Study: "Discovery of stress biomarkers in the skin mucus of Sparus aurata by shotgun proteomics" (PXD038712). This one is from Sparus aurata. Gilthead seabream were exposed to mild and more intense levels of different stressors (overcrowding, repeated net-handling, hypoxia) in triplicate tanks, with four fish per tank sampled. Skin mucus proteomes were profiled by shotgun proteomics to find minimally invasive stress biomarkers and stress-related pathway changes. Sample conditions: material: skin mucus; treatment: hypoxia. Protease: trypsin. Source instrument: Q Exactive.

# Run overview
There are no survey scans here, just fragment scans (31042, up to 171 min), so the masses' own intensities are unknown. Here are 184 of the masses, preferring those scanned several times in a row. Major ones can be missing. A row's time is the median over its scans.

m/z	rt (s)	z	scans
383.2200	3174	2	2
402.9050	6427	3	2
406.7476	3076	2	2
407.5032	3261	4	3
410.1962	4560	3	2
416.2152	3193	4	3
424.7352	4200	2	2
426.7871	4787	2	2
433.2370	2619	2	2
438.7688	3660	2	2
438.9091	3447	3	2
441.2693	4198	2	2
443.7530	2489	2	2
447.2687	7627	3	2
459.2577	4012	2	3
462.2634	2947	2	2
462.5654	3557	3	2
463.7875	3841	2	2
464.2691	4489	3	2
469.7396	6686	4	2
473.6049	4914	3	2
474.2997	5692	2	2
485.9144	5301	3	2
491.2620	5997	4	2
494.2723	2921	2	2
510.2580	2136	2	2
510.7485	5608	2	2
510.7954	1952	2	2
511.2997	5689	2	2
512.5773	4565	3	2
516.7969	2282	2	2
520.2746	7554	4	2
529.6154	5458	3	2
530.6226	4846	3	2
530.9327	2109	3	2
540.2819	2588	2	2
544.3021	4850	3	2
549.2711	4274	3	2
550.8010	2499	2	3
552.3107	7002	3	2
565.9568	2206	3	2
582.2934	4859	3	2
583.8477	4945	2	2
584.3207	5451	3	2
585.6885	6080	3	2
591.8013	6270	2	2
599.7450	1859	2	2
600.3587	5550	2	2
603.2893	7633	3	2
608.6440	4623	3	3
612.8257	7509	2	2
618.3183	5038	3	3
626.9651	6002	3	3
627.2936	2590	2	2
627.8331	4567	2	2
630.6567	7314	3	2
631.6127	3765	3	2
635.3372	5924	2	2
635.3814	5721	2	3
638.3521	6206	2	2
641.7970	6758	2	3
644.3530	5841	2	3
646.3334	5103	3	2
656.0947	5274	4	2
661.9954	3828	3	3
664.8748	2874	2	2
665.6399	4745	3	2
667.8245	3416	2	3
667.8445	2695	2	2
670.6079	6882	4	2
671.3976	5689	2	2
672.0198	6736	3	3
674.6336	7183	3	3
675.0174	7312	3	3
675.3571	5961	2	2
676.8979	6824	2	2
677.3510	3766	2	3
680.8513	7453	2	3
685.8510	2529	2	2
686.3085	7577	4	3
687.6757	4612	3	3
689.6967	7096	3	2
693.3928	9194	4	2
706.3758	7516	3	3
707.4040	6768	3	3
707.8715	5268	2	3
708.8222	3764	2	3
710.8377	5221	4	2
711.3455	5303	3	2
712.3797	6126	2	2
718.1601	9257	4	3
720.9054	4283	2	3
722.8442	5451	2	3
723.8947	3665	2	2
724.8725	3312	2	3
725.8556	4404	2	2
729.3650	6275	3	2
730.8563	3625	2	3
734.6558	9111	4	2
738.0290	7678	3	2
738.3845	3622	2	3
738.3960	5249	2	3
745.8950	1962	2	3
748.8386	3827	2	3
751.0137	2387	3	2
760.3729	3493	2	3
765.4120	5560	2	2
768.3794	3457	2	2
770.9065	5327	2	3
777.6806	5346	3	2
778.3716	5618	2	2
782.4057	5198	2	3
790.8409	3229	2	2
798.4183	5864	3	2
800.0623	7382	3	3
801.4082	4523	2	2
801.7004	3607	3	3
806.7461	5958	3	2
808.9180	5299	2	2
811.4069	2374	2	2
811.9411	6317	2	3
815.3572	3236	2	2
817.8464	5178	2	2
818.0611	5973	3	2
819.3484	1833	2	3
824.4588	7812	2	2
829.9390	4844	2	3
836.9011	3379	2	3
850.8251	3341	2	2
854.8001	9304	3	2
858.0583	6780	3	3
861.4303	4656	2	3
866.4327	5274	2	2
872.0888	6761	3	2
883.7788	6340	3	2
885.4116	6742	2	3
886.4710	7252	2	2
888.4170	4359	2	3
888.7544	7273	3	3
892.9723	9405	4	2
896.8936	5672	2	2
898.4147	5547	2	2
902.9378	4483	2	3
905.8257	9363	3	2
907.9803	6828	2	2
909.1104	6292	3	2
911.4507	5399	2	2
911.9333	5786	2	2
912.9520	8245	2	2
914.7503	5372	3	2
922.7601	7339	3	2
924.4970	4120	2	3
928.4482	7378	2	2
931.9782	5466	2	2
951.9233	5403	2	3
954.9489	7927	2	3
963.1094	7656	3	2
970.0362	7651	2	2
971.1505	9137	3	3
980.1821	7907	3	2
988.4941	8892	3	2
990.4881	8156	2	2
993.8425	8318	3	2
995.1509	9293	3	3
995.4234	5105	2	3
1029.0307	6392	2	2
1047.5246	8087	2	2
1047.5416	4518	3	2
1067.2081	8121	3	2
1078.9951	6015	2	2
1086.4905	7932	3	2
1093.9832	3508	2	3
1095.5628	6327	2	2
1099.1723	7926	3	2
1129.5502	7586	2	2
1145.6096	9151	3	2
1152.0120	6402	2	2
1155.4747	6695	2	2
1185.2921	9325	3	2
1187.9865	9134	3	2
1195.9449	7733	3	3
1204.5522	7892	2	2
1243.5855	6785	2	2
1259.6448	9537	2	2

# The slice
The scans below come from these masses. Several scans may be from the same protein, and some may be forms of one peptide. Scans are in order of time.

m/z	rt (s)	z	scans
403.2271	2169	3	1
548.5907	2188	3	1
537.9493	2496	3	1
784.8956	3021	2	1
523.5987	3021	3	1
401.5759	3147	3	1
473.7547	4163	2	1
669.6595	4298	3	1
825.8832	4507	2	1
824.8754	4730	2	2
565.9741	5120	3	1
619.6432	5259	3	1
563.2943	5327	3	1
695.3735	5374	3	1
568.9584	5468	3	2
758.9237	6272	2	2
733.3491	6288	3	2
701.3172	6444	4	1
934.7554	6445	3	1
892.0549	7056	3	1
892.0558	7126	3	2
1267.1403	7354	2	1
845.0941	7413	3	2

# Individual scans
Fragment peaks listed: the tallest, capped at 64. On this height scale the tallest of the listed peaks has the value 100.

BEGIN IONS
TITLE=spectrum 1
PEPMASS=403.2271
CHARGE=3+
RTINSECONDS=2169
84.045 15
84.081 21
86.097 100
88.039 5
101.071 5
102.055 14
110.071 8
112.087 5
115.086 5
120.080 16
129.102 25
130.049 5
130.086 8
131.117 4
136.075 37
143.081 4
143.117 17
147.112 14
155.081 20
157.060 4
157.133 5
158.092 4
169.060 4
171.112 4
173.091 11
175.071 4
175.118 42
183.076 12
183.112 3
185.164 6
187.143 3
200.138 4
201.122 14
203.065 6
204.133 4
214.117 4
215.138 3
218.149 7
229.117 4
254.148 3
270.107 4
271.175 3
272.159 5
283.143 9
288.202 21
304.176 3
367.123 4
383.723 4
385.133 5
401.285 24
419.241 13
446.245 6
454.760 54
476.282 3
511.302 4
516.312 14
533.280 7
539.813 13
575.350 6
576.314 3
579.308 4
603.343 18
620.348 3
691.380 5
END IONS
ID: (ac)-SGIAAAVQHRR
ID confidence: near certain
Peaks accounted for: {"Q-NH3 immonium": 84.045, "L/I immonium": 86.097, "Q immonium": 101.071, "a(1)": 102.055, "H immonium": 110.071, "R-NH3 immonium": 112.087, "b(1)": 130.049, "y(1)-NH3": 158.092, "b(2)-H2O": 169.060, "y(1)": 175.118, "int. AAA": 214.117, "a(3)": 272.159, "y(6)^2": 383.723, "y(7)^2": 419.241, "y(8)-NH3^2": 446.245, "y(8)^2": 454.760, "y(9)^2": 511.302, "y(10)^2": 539.813, "y(4)-NH3": 579.308}

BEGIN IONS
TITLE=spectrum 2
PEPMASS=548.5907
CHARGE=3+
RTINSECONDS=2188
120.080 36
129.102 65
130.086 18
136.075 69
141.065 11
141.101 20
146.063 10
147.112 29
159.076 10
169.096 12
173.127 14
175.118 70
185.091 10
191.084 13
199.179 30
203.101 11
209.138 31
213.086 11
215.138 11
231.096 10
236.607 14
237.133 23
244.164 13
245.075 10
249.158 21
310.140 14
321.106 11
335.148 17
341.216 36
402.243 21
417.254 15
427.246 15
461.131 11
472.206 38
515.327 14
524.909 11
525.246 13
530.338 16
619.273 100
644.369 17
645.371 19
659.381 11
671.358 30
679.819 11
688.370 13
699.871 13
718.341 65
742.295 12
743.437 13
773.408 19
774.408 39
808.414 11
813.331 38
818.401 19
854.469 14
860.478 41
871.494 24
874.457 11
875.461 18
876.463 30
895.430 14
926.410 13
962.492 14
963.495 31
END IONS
ID: APGKDDDNIVFHC(cam)R
ID confidence: near certain
Peaks accounted for: {"F immonium": 120.080, "a(2)": 141.101, "b(2)": 169.096, "y(1)": 175.118, "y(3)^2": 236.607, "y(4)^2": 310.140, "y(2)": 335.148, "y(3)": 472.206, "y(13)^3": 524.909, "y(13)^3+i": 525.246, "y(4)": 619.273, "y(5)": 718.341, "b(8)": 813.331, "b(9)": 926.410}

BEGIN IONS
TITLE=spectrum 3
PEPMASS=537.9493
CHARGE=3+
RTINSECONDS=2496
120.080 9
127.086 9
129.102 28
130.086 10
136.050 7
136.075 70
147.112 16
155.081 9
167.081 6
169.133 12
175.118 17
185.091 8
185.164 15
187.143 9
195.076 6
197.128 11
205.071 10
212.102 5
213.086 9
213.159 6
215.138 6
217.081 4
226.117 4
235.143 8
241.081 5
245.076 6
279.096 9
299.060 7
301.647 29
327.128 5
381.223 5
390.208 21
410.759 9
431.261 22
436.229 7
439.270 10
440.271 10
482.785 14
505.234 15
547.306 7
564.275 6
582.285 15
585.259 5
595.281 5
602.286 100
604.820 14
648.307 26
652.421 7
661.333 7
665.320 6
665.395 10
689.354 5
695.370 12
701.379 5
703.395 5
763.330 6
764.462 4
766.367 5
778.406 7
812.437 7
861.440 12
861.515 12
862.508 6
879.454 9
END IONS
ID: LTHTEITTLPDNTR
ID confidence: likely
Peaks accounted for: {"y(1)": 175.118, "a(2)": 187.143, "b(2)-H2O": 197.128, "b(2)": 215.138, "y(5)^2": 301.647, "int. PDN": 327.128, "y(3)": 390.208, "y(4)": 505.234, "b(5)-H2O": 564.275, "b(5)": 582.285, "y(5)-NH3": 585.259, "y(5)": 602.286, "b(6)": 695.370, "b(7)-H2O": 778.406, "b(8)-H2O": 879.454}

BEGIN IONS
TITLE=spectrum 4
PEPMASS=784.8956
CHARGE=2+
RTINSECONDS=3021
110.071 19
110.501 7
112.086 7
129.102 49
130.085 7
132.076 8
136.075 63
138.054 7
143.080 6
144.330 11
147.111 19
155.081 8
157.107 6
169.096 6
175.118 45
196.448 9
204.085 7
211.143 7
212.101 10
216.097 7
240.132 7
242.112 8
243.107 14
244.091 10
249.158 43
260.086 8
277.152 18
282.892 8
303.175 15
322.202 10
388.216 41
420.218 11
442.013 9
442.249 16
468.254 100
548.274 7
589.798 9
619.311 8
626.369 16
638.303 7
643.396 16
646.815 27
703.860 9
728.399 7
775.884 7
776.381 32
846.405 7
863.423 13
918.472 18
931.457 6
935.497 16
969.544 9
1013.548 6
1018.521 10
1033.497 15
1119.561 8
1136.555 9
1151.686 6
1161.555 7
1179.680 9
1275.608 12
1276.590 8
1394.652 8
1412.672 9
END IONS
ID: YLNQDYEALRQR
ID confidence: near certain
Peaks accounted for: {"R-NH3 immonium": 112.086, "Y immonium": 136.075, "y(1)-H2O": 157.107, "y(1)": 175.118, "int. QD-CO": 216.097, "int. NQ": 243.107, "int. QD": 244.091, "a(2)": 249.158, "b(2)": 277.152, "y(2)": 303.175, "y(3)-NH3": 442.249, "y(7)^2": 468.254, "y(9)^2": 589.798, "y(5)-NH3": 626.369, "y(10)-NH3^2": 638.303, "y(5)": 643.396, "y(10)^2": 646.815, "parent-H2O^2": 775.884, "parent-NH3^2": 776.381, "y(7)-NH3": 918.472, "y(7)": 935.497, "y(8)-NH3": 1033.497, "y(9)-NH3": 1161.555, "y(10)-NH3": 1275.608, "b(11)": 1394.652}

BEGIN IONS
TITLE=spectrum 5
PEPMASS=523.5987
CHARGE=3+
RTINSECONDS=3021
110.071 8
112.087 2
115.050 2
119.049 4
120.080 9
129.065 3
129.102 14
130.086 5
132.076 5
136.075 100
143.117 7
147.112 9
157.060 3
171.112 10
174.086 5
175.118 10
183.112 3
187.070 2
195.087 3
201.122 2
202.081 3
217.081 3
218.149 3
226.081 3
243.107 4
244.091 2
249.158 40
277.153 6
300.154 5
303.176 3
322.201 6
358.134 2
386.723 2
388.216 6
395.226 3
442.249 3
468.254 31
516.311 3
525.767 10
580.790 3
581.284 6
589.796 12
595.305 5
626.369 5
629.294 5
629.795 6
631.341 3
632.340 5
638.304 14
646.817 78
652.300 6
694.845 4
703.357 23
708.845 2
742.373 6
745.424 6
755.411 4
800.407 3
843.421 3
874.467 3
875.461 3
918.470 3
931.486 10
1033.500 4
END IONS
The same neutral mass as scan 4, in a different charge state and at about the same time. Shared peaks include that scan's b(2), y(1), y(2), y(7)^2, y(9)^2 and y(10)^2.
ID: YLNQDYEALRQR
ID confidence: near certain
Peaks accounted for: {"R-NH3 immonium": 112.087, "Y immonium": 136.075, "y(1)": 175.118, "int. NQ": 243.107, "int. QD": 244.091, "a(2)": 249.158, "b(2)": 277.153, "y(2)": 303.176, "y(5)^2": 322.201, "int. NQD": 358.134, "y(6)^2": 386.723, "y(3)-NH3": 442.249, "y(7)^2": 468.254, "y(8)^2": 525.767, "y(9)-H2O^2": 580.790, "y(9)-NH3^2": 581.284, "y(9)^2": 589.796, "y(5)-NH3": 626.369, "y(10)-NH3^2": 638.304, "y(10)^2": 646.817, "y(11)-NH3^2": 694.845, "y(11)^2": 703.357, "y(6)-NH3": 755.411, "y(7)-NH3": 918.470, "y(8)-NH3": 1033.500}

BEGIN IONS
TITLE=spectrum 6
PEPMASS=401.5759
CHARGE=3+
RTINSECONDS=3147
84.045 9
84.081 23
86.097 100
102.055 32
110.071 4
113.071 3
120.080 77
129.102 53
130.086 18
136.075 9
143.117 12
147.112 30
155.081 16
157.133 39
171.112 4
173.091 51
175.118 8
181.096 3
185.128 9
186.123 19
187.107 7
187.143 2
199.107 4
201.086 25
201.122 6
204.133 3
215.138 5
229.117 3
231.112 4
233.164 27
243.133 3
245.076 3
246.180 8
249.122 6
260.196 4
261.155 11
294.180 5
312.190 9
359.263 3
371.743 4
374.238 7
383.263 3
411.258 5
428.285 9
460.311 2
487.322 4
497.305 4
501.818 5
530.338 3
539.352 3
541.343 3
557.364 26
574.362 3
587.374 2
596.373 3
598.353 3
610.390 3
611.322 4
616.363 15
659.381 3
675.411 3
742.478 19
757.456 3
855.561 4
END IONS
ID: AEFLGKPTIVK
ID confidence: near certain
Peaks accounted for: {"E-H2O immonium": 84.045, "K-NH3 immonium": 84.081, "L/I immonium": 86.097, "E immonium": 102.055, "F immonium": 120.080, "y(1)-H2O": 129.102, "y(1)-NH3": 130.086, "int. LG-CO": 143.117, "y(1)": 147.112, "int. LG": 171.112, "a(2)": 173.091, "int. PT-H2O": 181.096, "int. GK": 186.123, "int. TI-CO": 187.143, "int. PT": 199.107, "b(2)": 201.086, "int. TI": 215.138, "y(2)": 246.180, "int. PTI-H2O": 294.180, "int. PTI": 312.190, "y(3)": 359.263, "y(7)^2": 371.743, "int. PTIV": 411.258, "y(8)^2": 428.285, "y(4)": 460.311, "y(9)^2": 501.818, "y(5)-H2O": 539.352, "y(5)": 557.364, "y(7)": 742.478, "y(8)": 855.561}
Probably co-isolated: AIEILGGK, 2+, precursor 400.75. Ions: b(2) 185.128, y(2) 204.133, y(3) 261.155, y(4) 374.238, y(5) 487.322, y(6) 616.363

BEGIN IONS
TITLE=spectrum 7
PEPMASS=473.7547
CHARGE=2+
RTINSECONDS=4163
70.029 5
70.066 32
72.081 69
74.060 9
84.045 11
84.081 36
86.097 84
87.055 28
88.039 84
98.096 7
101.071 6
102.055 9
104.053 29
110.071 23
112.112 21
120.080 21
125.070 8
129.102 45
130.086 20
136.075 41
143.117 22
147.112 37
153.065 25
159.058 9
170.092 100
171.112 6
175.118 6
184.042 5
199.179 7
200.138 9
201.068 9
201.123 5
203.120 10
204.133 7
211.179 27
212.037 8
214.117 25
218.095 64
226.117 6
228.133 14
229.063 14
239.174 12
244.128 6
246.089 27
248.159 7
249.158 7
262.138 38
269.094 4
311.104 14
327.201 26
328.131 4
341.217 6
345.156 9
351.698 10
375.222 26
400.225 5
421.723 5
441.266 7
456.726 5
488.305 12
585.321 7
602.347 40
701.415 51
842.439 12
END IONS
ID: NMVNLLDK
ID confidence: near certain
Peaks accounted for: {"V immonium": 72.081, "K-NH3 immonium": 84.081, "L/I immonium": 86.097, "a(1)": 87.055, "D immonium": 88.039, "M immonium": 104.053, "y(1)-H2O": 129.102, "y(1)-NH3": 130.086, "y(1)": 147.112, "int. NL-CO": 200.138, "int. VN": 214.117, "a(2)": 218.095, "int. NL": 228.133, "b(2)-NH3": 229.063, "y(2)-H2O": 244.128, "b(2)": 246.089, "y(2)": 262.138, "int. VNL": 327.201, "b(3)-NH3": 328.131, "int. NLL": 341.217, "b(3)": 345.156, "y(3)": 375.222, "y(4)": 488.305, "y(5)-NH3": 585.321, "y(5)": 602.347, "y(6)": 701.415}

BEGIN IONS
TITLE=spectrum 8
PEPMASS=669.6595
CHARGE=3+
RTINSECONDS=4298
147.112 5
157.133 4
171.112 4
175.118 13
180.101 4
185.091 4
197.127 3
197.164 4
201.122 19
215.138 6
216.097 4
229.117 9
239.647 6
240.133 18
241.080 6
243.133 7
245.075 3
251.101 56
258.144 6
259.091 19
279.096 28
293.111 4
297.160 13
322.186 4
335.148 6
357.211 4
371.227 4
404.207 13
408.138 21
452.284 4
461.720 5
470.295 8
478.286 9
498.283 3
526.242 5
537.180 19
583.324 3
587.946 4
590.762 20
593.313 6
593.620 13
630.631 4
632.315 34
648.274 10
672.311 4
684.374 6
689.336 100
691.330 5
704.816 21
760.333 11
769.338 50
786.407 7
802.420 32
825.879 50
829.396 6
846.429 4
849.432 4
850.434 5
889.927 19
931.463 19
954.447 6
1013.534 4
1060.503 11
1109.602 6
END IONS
ID: VEKIEIDEEDVDDRFR
ID confidence: near certain
Peaks accounted for: {"y(1)": 175.118, "a(2)": 201.122, "b(2)": 229.117, "y(3)^2": 239.647, "y(4)^2": 297.160, "y(2)": 322.186, "b(3)": 357.211, "int. EKI": 371.227, "y(6)^2": 404.207, "b(4)-H2O": 452.284, "y(7)^2": 461.720, "b(4)": 470.295, "y(3)": 478.286, "y(8)^2": 526.242, "y(9)^2": 590.762, "y(4)": 593.313, "y(14)^3": 593.620, "y(10)^2": 648.274, "y(11)^2": 704.816, "y(12)-H2O^2": 760.333, "y(12)^2": 769.338, "y(13)^2": 825.879, "y(14)^2": 889.927, "y(15)^2": 954.447}

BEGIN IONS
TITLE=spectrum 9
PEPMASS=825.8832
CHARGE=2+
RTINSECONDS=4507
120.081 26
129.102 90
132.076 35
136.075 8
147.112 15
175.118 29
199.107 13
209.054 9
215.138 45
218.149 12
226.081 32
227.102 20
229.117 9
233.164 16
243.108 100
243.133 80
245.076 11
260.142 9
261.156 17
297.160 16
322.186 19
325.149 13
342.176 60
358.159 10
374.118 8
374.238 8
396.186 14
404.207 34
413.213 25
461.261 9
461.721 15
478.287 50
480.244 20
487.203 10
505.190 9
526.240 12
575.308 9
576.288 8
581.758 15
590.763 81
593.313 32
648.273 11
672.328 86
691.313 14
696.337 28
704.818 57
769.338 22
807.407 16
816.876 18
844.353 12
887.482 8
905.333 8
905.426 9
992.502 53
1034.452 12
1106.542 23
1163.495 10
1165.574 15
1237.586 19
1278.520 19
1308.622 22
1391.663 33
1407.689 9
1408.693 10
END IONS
Against scan 8, the neutral mass is about 356.20 Da lighter. Recurring here: scan 8's y(4), y(6)^2, y(7)^2, y(8)^2, y(9)^2, y(10)^2, y(11)^2 and y(12)^2.
ID: IEIDEEDVDDRFR
ID confidence: near certain
Peaks accounted for: {"F immonium": 120.081, "y(1)": 175.118, "a(2)": 215.138, "int. ID": 229.117, "b(2)": 243.133, "int. DE": 245.076, "y(2)": 322.186, "int. EID": 358.159, "int. DEE": 374.118, "y(6)^2": 404.207, "y(3)-NH3": 461.261, "y(7)^2": 461.721, "y(3)": 478.287, "int. EIDE": 487.203, "y(8)^2": 526.240, "y(4)-H2O": 575.308, "y(4)-NH3": 576.288, "y(9)-H2O^2": 581.758, "y(9)^2": 590.763, "y(4)": 593.313, "y(10)^2": 648.273, "y(5)-NH3": 691.313, "y(11)^2": 704.818, "y(12)^2": 769.338, "y(6)": 807.407, "parent-H2O^2": 816.876, "b(7)": 844.353, "y(8)-NH3": 1034.452, "y(9)-NH3": 1163.495, "y(10)-NH3": 1278.520}

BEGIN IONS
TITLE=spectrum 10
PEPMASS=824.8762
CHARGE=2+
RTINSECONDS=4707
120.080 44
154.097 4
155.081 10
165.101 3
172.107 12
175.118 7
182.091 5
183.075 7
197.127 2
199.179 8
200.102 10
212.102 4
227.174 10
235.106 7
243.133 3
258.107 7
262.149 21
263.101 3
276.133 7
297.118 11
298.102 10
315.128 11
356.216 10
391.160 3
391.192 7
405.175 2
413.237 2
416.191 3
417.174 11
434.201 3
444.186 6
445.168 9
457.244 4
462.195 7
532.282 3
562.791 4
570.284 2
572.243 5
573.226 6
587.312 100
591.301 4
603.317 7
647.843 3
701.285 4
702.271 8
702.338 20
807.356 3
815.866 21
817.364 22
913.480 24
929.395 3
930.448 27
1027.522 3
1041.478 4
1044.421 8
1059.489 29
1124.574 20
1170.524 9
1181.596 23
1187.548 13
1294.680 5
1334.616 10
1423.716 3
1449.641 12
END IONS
ID: QADFQELDDPVESR
ID confidence: near certain
Peaks accounted for: {"F immonium": 120.080, "a(2)": 172.107, "y(1)": 175.118, "b(2)-H2O": 182.091, "b(2)-NH3": 183.075, "int. PV": 197.127, "b(2)": 200.102, "int. DF-CO": 235.106, "int. EL": 243.133, "int. QE": 258.107, "y(2)": 262.149, "int. DF": 263.101, "int. FQ": 276.133, "b(3)-H2O": 297.118, "b(3)-NH3": 298.102, "b(3)": 315.128, "int. DFQ": 391.160, "y(3)": 391.192, "int. FQE": 405.175, "a(4)": 434.201, "b(4)-H2O": 444.186, "b(4)-NH3": 445.168, "b(4)": 462.195, "y(5)-NH3": 570.284, "b(5)-H2O": 572.243, "b(5)-NH3": 573.226, "y(5)": 587.312, "b(6)-H2O": 701.285, "b(6)-NH3": 702.271, "y(6)": 702.338, "parent-H2O^2": 815.866, "y(7)": 817.364, "b(8)-H2O": 929.395, "y(8)": 930.448, "y(9)-H2O": 1041.478, "b(9)-H2O": 1044.421, "y(9)": 1059.489, "y(10)-NH3": 1170.524, "y(10)": 1187.548, "y(11)": 1334.616, "y(12)": 1449.641}
Probably co-isolated: LLELGPNPNVAQQTR, 2+, precursor 825.45. Ions: b(2) 227.174, b(3) 356.216, y(4) 532.282, y(5) 603.317, y(8) 913.480, y(9) 1027.522, y(10) 1124.574, y(11) 1181.596, y(12) 1294.680, y(13) 1423.716

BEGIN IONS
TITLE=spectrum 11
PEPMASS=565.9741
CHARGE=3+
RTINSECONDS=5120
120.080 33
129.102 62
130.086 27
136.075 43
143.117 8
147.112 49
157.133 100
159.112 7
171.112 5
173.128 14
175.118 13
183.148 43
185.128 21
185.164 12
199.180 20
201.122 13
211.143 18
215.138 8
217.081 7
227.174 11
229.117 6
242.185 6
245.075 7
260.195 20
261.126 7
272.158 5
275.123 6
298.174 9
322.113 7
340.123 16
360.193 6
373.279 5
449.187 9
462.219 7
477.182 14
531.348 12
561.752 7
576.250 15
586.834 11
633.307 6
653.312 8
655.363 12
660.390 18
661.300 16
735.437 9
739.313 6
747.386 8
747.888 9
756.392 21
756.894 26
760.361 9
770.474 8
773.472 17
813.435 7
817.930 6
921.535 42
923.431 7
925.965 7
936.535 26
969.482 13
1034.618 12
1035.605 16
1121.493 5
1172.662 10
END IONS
ID: no confident match

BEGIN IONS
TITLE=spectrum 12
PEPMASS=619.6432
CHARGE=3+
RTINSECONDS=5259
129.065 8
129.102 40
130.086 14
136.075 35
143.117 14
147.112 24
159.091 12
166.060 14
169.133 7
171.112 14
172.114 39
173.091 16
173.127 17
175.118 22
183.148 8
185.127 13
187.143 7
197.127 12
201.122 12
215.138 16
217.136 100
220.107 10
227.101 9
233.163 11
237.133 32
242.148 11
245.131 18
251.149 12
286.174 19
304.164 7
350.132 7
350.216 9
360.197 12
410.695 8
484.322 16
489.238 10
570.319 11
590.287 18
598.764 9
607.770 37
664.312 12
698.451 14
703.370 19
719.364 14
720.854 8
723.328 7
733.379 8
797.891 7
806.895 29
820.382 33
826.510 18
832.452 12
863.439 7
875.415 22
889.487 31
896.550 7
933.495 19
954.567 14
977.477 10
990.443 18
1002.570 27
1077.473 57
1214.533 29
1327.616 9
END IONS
ID: MLTAILHSDGDLTEQGR
ID confidence: near certain
Peaks accounted for: {"y(1)": 175.118, "a(2)": 217.136, "b(2)": 245.131, "int. LTA": 286.174, "y(3)": 360.197, "y(4)": 489.238, "y(5)": 590.287, "y(11)-H2O^2": 598.764, "y(11)^2": 607.770, "y(12)^2": 664.312, "y(6)": 703.370, "y(13)^2": 720.854, "y(15)-H2O^2": 797.891, "y(15)^2": 806.895, "y(16)^2": 863.439, "y(8)": 875.415, "y(9)": 990.443, "y(10)": 1077.473, "y(11)": 1214.533, "y(12)": 1327.616}

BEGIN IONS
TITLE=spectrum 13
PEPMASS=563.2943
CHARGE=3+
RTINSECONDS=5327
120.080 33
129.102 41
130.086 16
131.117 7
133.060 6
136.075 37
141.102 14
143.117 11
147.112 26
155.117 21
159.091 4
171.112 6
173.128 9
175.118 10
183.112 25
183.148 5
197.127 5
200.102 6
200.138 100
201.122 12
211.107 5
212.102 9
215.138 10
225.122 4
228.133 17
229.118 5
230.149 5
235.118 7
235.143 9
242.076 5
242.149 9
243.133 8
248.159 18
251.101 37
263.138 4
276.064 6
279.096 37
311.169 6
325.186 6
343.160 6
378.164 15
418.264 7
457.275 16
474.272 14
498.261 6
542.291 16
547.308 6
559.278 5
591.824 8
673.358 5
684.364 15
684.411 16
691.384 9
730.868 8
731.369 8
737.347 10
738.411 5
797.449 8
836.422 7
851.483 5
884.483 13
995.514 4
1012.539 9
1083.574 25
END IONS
ID: NIDYVAQSIHEAVTK
ID confidence: near certain
Peaks accounted for: {"y(1)-H2O": 129.102, "y(1)-NH3": 130.086, "Y immonium": 136.075, "int. VA-CO": 143.117, "y(1)": 147.112, "int. VA": 171.112, "int. AQ": 200.102, "a(2)": 200.138, "y(4)-NH3^2": 201.122, "b(2)-NH3": 211.107, "b(2)": 228.133, "int. ID": 229.118, "y(2)-H2O": 230.149, "int. YV-CO": 235.143, "y(2)": 248.159, "int. DY-CO": 251.101, "int. YV": 263.138, "int. DY": 279.096, "b(3)": 343.160, "int. DYV": 378.164, "y(4)": 418.264, "y(9)-NH3^2": 498.261, "y(10)^2": 542.291, "y(5)": 547.308, "y(11)^2": 591.824, "y(12)^2": 673.358, "y(6)": 684.364, "y(13)^2": 730.868, "y(13)^2+i": 731.369, "y(7)": 797.449, "y(8)": 884.483, "y(9)-NH3": 995.514, "y(9)": 1012.539, "y(10)": 1083.574}

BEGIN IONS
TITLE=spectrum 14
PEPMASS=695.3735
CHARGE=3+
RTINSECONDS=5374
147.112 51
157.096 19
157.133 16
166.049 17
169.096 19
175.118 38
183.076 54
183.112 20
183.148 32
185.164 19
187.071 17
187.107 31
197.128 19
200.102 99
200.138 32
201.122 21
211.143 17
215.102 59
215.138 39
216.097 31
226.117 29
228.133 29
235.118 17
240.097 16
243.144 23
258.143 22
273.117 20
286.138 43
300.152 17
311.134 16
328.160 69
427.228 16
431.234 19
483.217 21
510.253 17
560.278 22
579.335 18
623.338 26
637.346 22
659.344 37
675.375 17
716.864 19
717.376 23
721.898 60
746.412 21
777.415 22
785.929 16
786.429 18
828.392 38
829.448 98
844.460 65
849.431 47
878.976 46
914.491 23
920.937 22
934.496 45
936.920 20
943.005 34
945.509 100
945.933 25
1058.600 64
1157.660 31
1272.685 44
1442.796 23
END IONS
ID: AQQVSQGLDVLTGKVENAAR
ID confidence: near certain
Peaks accounted for: {"int. VS-H2O": 169.096, "y(1)": 175.118, "b(2)-NH3": 183.076, "int. VS": 187.107, "int. LT-H2O": 197.128, "b(2)": 200.102, "int. QV-CO": 200.138, "int. DV": 215.102, "int. LT": 215.138, "int. SQ": 216.097, "int. QV": 228.133, "int. SQG": 273.117, "int. GLD": 286.138, "b(3)-NH3": 311.134, "b(3)": 328.160, "b(4)": 427.228, "y(4)": 431.234, "y(5)": 560.278, "y(11)^2": 579.335, "y(6)": 659.344, "y(14)^2": 721.898, "y(15)-NH3^2": 777.415, "y(15)^2": 785.929, "y(15)^2+i": 786.429, "y(16)^2": 829.448, "y(8)": 844.460, "y(17)^2": 878.976, "y(18)-NH3^2": 934.496, "y(18)^2": 943.005, "y(9)": 945.509, "y(10)": 1058.600, "y(11)": 1157.660, "y(12)": 1272.685, "y(14)": 1442.796}

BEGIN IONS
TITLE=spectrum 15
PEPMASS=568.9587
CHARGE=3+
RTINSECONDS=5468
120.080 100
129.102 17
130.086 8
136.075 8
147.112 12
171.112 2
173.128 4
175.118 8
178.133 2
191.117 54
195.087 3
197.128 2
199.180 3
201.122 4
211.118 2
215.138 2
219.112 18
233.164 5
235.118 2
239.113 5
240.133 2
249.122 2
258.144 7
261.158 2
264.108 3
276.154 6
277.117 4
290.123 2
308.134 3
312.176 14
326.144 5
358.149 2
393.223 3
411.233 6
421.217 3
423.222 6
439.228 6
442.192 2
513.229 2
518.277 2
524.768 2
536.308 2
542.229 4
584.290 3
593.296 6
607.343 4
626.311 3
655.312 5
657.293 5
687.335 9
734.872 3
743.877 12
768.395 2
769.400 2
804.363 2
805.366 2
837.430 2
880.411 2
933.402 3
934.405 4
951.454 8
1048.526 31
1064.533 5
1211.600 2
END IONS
ID: AFLSTHPNTEALFEK
ID confidence: near certain
Peaks accounted for: {"F immonium": 120.080, "y(1)-H2O": 129.102, "y(1)-NH3": 130.086, "y(1)": 147.112, "int. LS-CO": 173.128, "a(2)": 191.117, "int. LS": 201.122, "int. TH-CO": 211.118, "b(2)": 219.112, "int. FL-CO": 233.164, "int. HP": 235.118, "int. TH": 239.113, "int. FE-CO": 249.122, "y(2)-H2O": 258.144, "int. FL": 261.158, "y(2)": 276.154, "int. FE": 277.117, "int. STH-H2O": 308.134, "int. STH": 326.144, "y(3)": 423.222, "int. LSTH": 439.228, "int. PNTE": 442.192, "int. PNTEA": 513.229, "y(9)^2": 524.768, "y(4)": 536.308, "y(10)-H2O^2": 584.290, "y(10)^2": 593.296, "y(5)": 607.343, "int. PNTEAL": 626.311, "y(12)^2": 687.335, "y(13)-H2O^2": 734.872, "y(13)^2": 743.877, "y(7)": 837.430, "y(9)": 1048.526}

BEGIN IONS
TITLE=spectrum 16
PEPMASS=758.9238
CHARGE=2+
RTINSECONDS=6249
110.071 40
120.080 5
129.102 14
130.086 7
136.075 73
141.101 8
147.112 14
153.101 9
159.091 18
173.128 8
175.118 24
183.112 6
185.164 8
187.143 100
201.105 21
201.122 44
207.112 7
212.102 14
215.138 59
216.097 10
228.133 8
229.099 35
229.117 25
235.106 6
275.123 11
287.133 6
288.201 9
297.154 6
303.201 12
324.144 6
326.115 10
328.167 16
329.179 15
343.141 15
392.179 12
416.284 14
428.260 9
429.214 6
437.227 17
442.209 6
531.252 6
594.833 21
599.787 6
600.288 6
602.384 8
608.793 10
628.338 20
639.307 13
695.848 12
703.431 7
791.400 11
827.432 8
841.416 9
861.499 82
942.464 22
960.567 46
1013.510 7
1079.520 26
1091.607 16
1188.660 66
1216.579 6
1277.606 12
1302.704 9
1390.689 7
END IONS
ID: TVQEVRSILRC(cam)R
ID confidence: toss-up
Peaks accounted for: {"a(2)": 173.128, "y(1)": 175.118, "b(2)-H2O": 183.112, "b(2)": 201.122, "b(3)": 329.179, "y(9)^2": 594.833, "y(9)": 1188.660}

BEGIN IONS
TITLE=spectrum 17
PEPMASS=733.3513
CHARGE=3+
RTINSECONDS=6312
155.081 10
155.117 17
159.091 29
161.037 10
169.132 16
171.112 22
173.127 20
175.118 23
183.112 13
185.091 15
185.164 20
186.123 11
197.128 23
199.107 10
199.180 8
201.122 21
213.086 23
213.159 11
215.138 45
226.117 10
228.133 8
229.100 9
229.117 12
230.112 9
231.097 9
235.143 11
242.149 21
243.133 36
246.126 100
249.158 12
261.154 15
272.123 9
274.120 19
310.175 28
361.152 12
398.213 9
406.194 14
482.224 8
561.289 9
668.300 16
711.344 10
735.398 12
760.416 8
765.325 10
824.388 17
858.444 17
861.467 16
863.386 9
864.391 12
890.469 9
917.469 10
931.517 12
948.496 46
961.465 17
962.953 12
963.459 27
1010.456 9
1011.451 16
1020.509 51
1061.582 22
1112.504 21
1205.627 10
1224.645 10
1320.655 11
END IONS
ID: C(cam)LSTTEWDGKPVGVWGDYK
ID confidence: very likely
Peaks accounted for: {"W immonium": 159.091, "a(2)": 246.126, "b(2)": 274.120, "y(2)": 310.175, "b(3)": 361.152, "y(4)": 482.224, "y(5)": 668.300, "y(7)": 824.388, "y(17)^2": 962.953, "y(17)^2+i": 963.459, "y(9)": 1020.509, "y(11)": 1205.627, "y(12)": 1320.655}

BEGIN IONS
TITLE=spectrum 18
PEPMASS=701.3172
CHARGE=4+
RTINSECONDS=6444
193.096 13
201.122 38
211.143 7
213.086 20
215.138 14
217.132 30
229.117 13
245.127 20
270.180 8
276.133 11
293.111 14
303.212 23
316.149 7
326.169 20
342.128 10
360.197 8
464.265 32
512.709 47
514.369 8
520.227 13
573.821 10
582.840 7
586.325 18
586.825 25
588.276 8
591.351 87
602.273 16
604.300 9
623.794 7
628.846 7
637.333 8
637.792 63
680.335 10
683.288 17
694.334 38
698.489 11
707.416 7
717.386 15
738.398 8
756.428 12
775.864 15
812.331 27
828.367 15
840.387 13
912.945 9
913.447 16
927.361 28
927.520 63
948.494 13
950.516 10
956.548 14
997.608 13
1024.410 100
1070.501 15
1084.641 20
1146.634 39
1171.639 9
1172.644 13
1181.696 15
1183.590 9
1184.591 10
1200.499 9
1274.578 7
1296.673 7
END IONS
ID: KTGEDMHTVGFAIYEVPDEYC(cam)GQR
ID confidence: very likely
Peaks accounted for: {"int. GFA": 276.133, "int. PDE": 342.128, "y(3)": 360.197, "y(8)^2": 512.709, "y(4)": 520.227, "b(11)^2": 602.273, "b(12)^2": 637.792, "y(5)": 683.288, "b(13)^2": 694.334, "b(14)^2": 775.864, "y(6)": 812.331, "b(15)^2": 840.387, "y(7)": 927.361, "y(8)": 1024.410, "b(12)": 1274.578}
Probably co-isolated: DLPFPIIADDKR, 2+, precursor 700.38. Ions: b(2) 229.117, y(2) 303.212, b(3) 326.169, y(5) 604.300, y(6) 717.386, y(8) 927.520, y(10) 1171.639

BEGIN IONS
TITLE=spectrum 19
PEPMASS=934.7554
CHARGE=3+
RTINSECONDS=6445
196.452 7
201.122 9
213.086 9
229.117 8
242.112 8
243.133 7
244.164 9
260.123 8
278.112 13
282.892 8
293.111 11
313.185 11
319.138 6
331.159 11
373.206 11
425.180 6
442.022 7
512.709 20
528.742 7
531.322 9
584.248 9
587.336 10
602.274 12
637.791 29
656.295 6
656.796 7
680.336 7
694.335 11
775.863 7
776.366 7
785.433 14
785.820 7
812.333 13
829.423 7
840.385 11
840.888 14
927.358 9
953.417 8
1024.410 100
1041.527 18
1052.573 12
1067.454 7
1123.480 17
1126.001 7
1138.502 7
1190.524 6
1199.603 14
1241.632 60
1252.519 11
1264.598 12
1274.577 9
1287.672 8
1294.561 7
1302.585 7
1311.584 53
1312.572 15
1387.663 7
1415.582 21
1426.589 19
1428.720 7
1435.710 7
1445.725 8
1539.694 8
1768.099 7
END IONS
Same neutral mass as scan 18, at another charge and at about the same time. Shared peaks include that scan's b(12)^2, b(13)^2, b(14)^2, b(15)^2, y(6), y(7), y(8) and y(8)^2.
ID: KTGEDMHTVGFAIYEVPDEYC(cam)GQR
ID confidence: very likely
Peaks accounted for: {"y(8)^2": 512.709, "b(10)^2": 528.742, "b(11)^2": 602.274, "b(12)^2": 637.791, "b(13)^2": 694.335, "b(14)^2": 775.863, "b(14)^2+i": 776.366, "y(6)": 812.333, "b(15)^2": 840.385, "b(15)^2+i": 840.888, "y(7)": 927.358, "y(8)": 1024.410, "y(9)": 1123.480, "y(10)": 1252.519, "b(12)": 1274.577, "b(13)": 1387.663, "y(11)": 1415.582}

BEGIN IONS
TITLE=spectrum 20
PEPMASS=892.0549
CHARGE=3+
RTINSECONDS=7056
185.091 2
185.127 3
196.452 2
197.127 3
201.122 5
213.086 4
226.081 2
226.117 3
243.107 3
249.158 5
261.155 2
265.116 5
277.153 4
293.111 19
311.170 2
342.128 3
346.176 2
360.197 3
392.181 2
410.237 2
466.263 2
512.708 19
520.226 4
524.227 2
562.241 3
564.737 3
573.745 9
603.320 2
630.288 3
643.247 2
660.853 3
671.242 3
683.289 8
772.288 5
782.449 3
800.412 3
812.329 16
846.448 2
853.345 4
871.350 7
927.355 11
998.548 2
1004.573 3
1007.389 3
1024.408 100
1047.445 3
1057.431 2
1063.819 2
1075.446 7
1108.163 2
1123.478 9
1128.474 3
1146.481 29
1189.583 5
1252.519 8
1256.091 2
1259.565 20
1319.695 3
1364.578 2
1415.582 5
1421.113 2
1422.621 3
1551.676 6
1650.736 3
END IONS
Against scan 18, this peptide measures about 128.10 Da lighter. The peaks in common include scan 18's y(3), y(4), y(5), y(6), y(7), y(8) and y(8)^2. Shifted by that mass, divided by the ion's charge: that scan's b(12) to 1146.481 (b(11) here), b(12)^2 to 573.745 (b(11)^2 here), b(13)^2 to 630.288 (b(12)^2 here).
ID: TGEDMHTVGFAIYEVPDEYC(cam)GQR
ID confidence: near certain
Peaks accounted for: {"int. PD-CO": 185.091, "int. AI": 185.127, "int. VP": 197.127, "int. TV": 201.122, "int. PD": 213.086, "int. IY-CO": 249.158, "int. YE-CO": 265.116, "int. IY": 277.153, "int. YE": 293.111, "int. PDE": 342.128, "y(3)": 360.197, "int. YEV": 392.181, "y(8)^2": 512.708, "y(4)": 520.226, "y(9)^2": 562.241, "b(11)-H2O^2": 564.737, "b(11)^2": 573.745, "b(12)^2": 630.288, "a(6)": 643.247, "b(6)": 671.242, "y(5)": 683.289, "b(7)": 772.288, "y(6)": 812.329, "b(8)-H2O": 853.345, "b(8)": 871.350, "y(7)": 927.355, "y(8)-NH3": 1007.389, "y(8)": 1024.408, "a(10)": 1047.445, "b(10)-H2O": 1057.431, "b(10)": 1075.446, "y(9)": 1123.478, "b(11)-H2O": 1128.474, "b(11)": 1146.481, "y(10)": 1252.519, "b(12)": 1259.565, "y(11)": 1415.582, "b(13)": 1422.621, "b(14)": 1551.676, "b(15)": 1650.736}

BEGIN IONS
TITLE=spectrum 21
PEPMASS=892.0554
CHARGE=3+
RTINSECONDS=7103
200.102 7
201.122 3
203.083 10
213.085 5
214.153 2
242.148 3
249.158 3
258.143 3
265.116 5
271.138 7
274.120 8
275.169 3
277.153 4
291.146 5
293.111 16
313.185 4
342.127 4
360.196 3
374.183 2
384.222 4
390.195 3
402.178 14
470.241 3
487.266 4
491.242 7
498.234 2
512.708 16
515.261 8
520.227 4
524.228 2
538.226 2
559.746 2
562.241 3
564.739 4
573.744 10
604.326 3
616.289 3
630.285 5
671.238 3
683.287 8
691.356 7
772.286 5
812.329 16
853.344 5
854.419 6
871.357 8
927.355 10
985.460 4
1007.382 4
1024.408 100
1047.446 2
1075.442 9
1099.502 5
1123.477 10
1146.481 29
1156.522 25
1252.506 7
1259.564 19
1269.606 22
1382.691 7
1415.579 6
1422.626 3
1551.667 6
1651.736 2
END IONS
The same precursor as scan 20. The peaks in common include scan 20's y(6), y(7), y(8), y(8)^2, y(9), y(9)^2, y(10) and y(11).
ID: TGEDMHTVGFAIYEVPDEYC(cam)GQR
ID confidence: near certain
Peaks accounted for: {"int. TV": 201.122, "int. PD": 213.085, "int. IY-CO": 249.158, "int. TVG": 258.143, "int. YE-CO": 265.116, "int. IY": 277.153, "int. YE": 293.111, "int. PDE": 342.127, "y(3)": 360.196, "y(8)^2": 512.708, "y(4)": 520.227, "b(10)^2": 538.226, "y(9)^2": 562.241, "b(11)-H2O^2": 564.739, "b(11)^2": 573.744, "b(12)^2": 630.285, "b(6)": 671.238, "y(5)": 683.287, "b(7)": 772.286, "y(6)": 812.329, "b(8)-H2O": 853.344, "b(8)": 871.357, "y(7)": 927.355, "y(8)-NH3": 1007.382, "y(8)": 1024.408, "a(10)": 1047.446, "b(10)": 1075.442, "y(9)": 1123.477, "b(11)": 1146.481, "y(10)": 1252.506, "b(12)": 1259.564, "y(11)": 1415.579, "b(13)": 1422.626, "b(14)": 1551.667}

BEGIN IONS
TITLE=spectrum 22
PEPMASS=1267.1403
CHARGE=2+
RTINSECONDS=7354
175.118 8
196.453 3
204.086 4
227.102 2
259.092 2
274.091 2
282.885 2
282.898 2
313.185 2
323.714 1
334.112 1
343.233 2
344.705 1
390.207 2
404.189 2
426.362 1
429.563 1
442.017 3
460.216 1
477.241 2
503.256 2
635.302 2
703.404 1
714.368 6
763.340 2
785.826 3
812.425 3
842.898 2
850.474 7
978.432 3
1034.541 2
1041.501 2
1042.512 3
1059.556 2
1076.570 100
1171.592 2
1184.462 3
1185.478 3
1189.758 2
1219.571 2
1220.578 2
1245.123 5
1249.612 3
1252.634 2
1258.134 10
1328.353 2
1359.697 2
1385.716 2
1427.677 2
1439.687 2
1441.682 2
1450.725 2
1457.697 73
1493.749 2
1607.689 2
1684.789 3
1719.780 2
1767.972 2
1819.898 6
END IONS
ID: GVSWQRPTELTSDPEFIISGASR
ID confidence: very likely
Peaks accounted for: {"y(1)": 175.118, "int. PE": 227.102, "y(4)": 390.207, "y(5)-NH3": 460.216, "y(5)": 477.241, "y(7)": 703.404, "b(6)": 714.368, "y(8)": 850.474, "b(9)": 1041.501, "y(10)-NH3": 1059.556, "y(10)": 1076.570, "parent-H2O^2": 1258.134, "b(13)-H2O": 1439.687, "b(13)": 1457.697, "y(17)": 1819.898}

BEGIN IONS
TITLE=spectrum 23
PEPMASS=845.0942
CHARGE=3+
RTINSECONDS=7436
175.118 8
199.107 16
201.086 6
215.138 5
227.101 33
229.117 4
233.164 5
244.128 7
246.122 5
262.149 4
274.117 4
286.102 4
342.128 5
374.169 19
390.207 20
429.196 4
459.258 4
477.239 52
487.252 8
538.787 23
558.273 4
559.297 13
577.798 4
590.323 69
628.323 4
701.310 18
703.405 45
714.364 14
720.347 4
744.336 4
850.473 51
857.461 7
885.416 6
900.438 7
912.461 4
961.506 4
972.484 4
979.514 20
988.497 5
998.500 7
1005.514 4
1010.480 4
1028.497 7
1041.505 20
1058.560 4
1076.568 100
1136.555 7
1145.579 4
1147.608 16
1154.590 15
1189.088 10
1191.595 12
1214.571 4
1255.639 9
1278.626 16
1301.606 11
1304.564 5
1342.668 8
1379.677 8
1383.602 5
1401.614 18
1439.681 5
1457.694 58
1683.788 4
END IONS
The same neutral mass as scan 22, in a different charge state. Recurring here: that scan's b(9), b(13), y(1), y(4), y(5), y(7), y(8) and y(10).
ID: GVSWQRPTELTSDPEFIISGASR
ID confidence: near certain
Peaks accounted for: {"y(1)": 175.118, "int. PT": 199.107, "int. LT": 215.138, "int. PE": 227.101, "b(3)": 244.128, "int. SW-CO": 246.122, "y(2)": 262.149, "int. SW": 274.117, "int. DPE": 342.128, "int. PEF": 374.169, "y(4)": 390.207, "y(5)": 477.239, "int. PEFI": 487.252, "y(10)^2": 538.787, "int. SWQR": 558.273, "b(10)^2": 577.798, "y(6)": 590.323, "b(11)^2": 628.323, "y(7)": 703.405, "b(6)": 714.364, "b(13)-H2O^2": 720.347, "y(8)": 850.473, "b(8)": 912.461, "y(9)-H2O": 961.506, "y(9)": 979.514, "y(18)^2": 988.497, "b(9)": 1041.505, "y(10)-H2O": 1058.560, "y(10)": 1076.568, "b(21)^2": 1136.555, "y(20)^2": 1145.579, "b(10)": 1154.590, "y(21)^2": 1189.088, "y(11)": 1191.595, "b(11)": 1255.639, "y(12)": 1278.626, "b(12)": 1342.668, "y(13)": 1379.677, "b(13)-H2O": 1439.681, "b(13)": 1457.694, "b(15)": 1683.788}

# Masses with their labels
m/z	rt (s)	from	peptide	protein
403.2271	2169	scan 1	(ac)-SGIAAAVQHRR	CAPN2
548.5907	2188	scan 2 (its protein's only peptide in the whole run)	APGKDDDNIVFHC(cam)R	si:ch211-161h7.8 (rests on one peptide)
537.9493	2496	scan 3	LTHTEITTLPDNTR (uncertain)	-
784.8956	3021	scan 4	YLNQDYEALRQR	CAPN2
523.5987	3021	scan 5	YLNQDYEALRQR	CAPN2
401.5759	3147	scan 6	AEFLGKPTIVK	TP53RK
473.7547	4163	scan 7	NMVNLLDK	CAPN2
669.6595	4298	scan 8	VEKIEIDEEDVDDRFR	CAPN2
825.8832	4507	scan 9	IEIDEEDVDDRFR	CAPN2
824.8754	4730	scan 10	QADFQELDDPVESR	CAPN2
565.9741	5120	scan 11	no label	-
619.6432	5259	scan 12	MLTAILHSDGDLTEQGR	PDS5B
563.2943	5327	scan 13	NIDYVAQSIHEAVTK	GOT1
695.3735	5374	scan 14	AQQVSQGLDVLTGKVENAAR	VCL
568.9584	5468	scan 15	AFLSTHPNTEALFEK	TP53RK
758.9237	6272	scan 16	TVQEVRSILRC(cam)R (only a guess)	TP53RK, if the peptide is right
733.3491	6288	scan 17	C(cam)LSTTEWDGKPVGVWGDYK	BLVRB
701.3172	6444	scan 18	KTGEDMHTVGFAIYEVPDEYC(cam)GQR	a variant or close relative of CAPN2
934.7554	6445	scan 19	KTGEDMHTVGFAIYEVPDEYC(cam)GQR	a variant or close relative of CAPN2
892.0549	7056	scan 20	TGEDMHTVGFAIYEVPDEYC(cam)GQR	a variant or close relative of CAPN2
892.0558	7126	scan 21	TGEDMHTVGFAIYEVPDEYC(cam)GQR	a variant or close relative of CAPN2
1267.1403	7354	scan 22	GVSWQRPTELTSDPEFIISGASR	CAPN2
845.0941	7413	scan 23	GVSWQRPTELTSDPEFIISGASR	CAPN2

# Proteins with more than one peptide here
- Scans 1, 4, 5, 7, 8, 9, 10, 18, 19, 20, 21, 22 and 23: 9 peptides of Calpain-2 catalytic subunit (CAPN2, A0A671TE09) or of its close relatives.
- Scans 6 and 15: 2 peptides of non-specific serine/threonine protein kinase (TP53RK, A0A671YH52). These scans cover residues 30-40 and 189-203 of its 236 residues. Scan 16 may belong here too.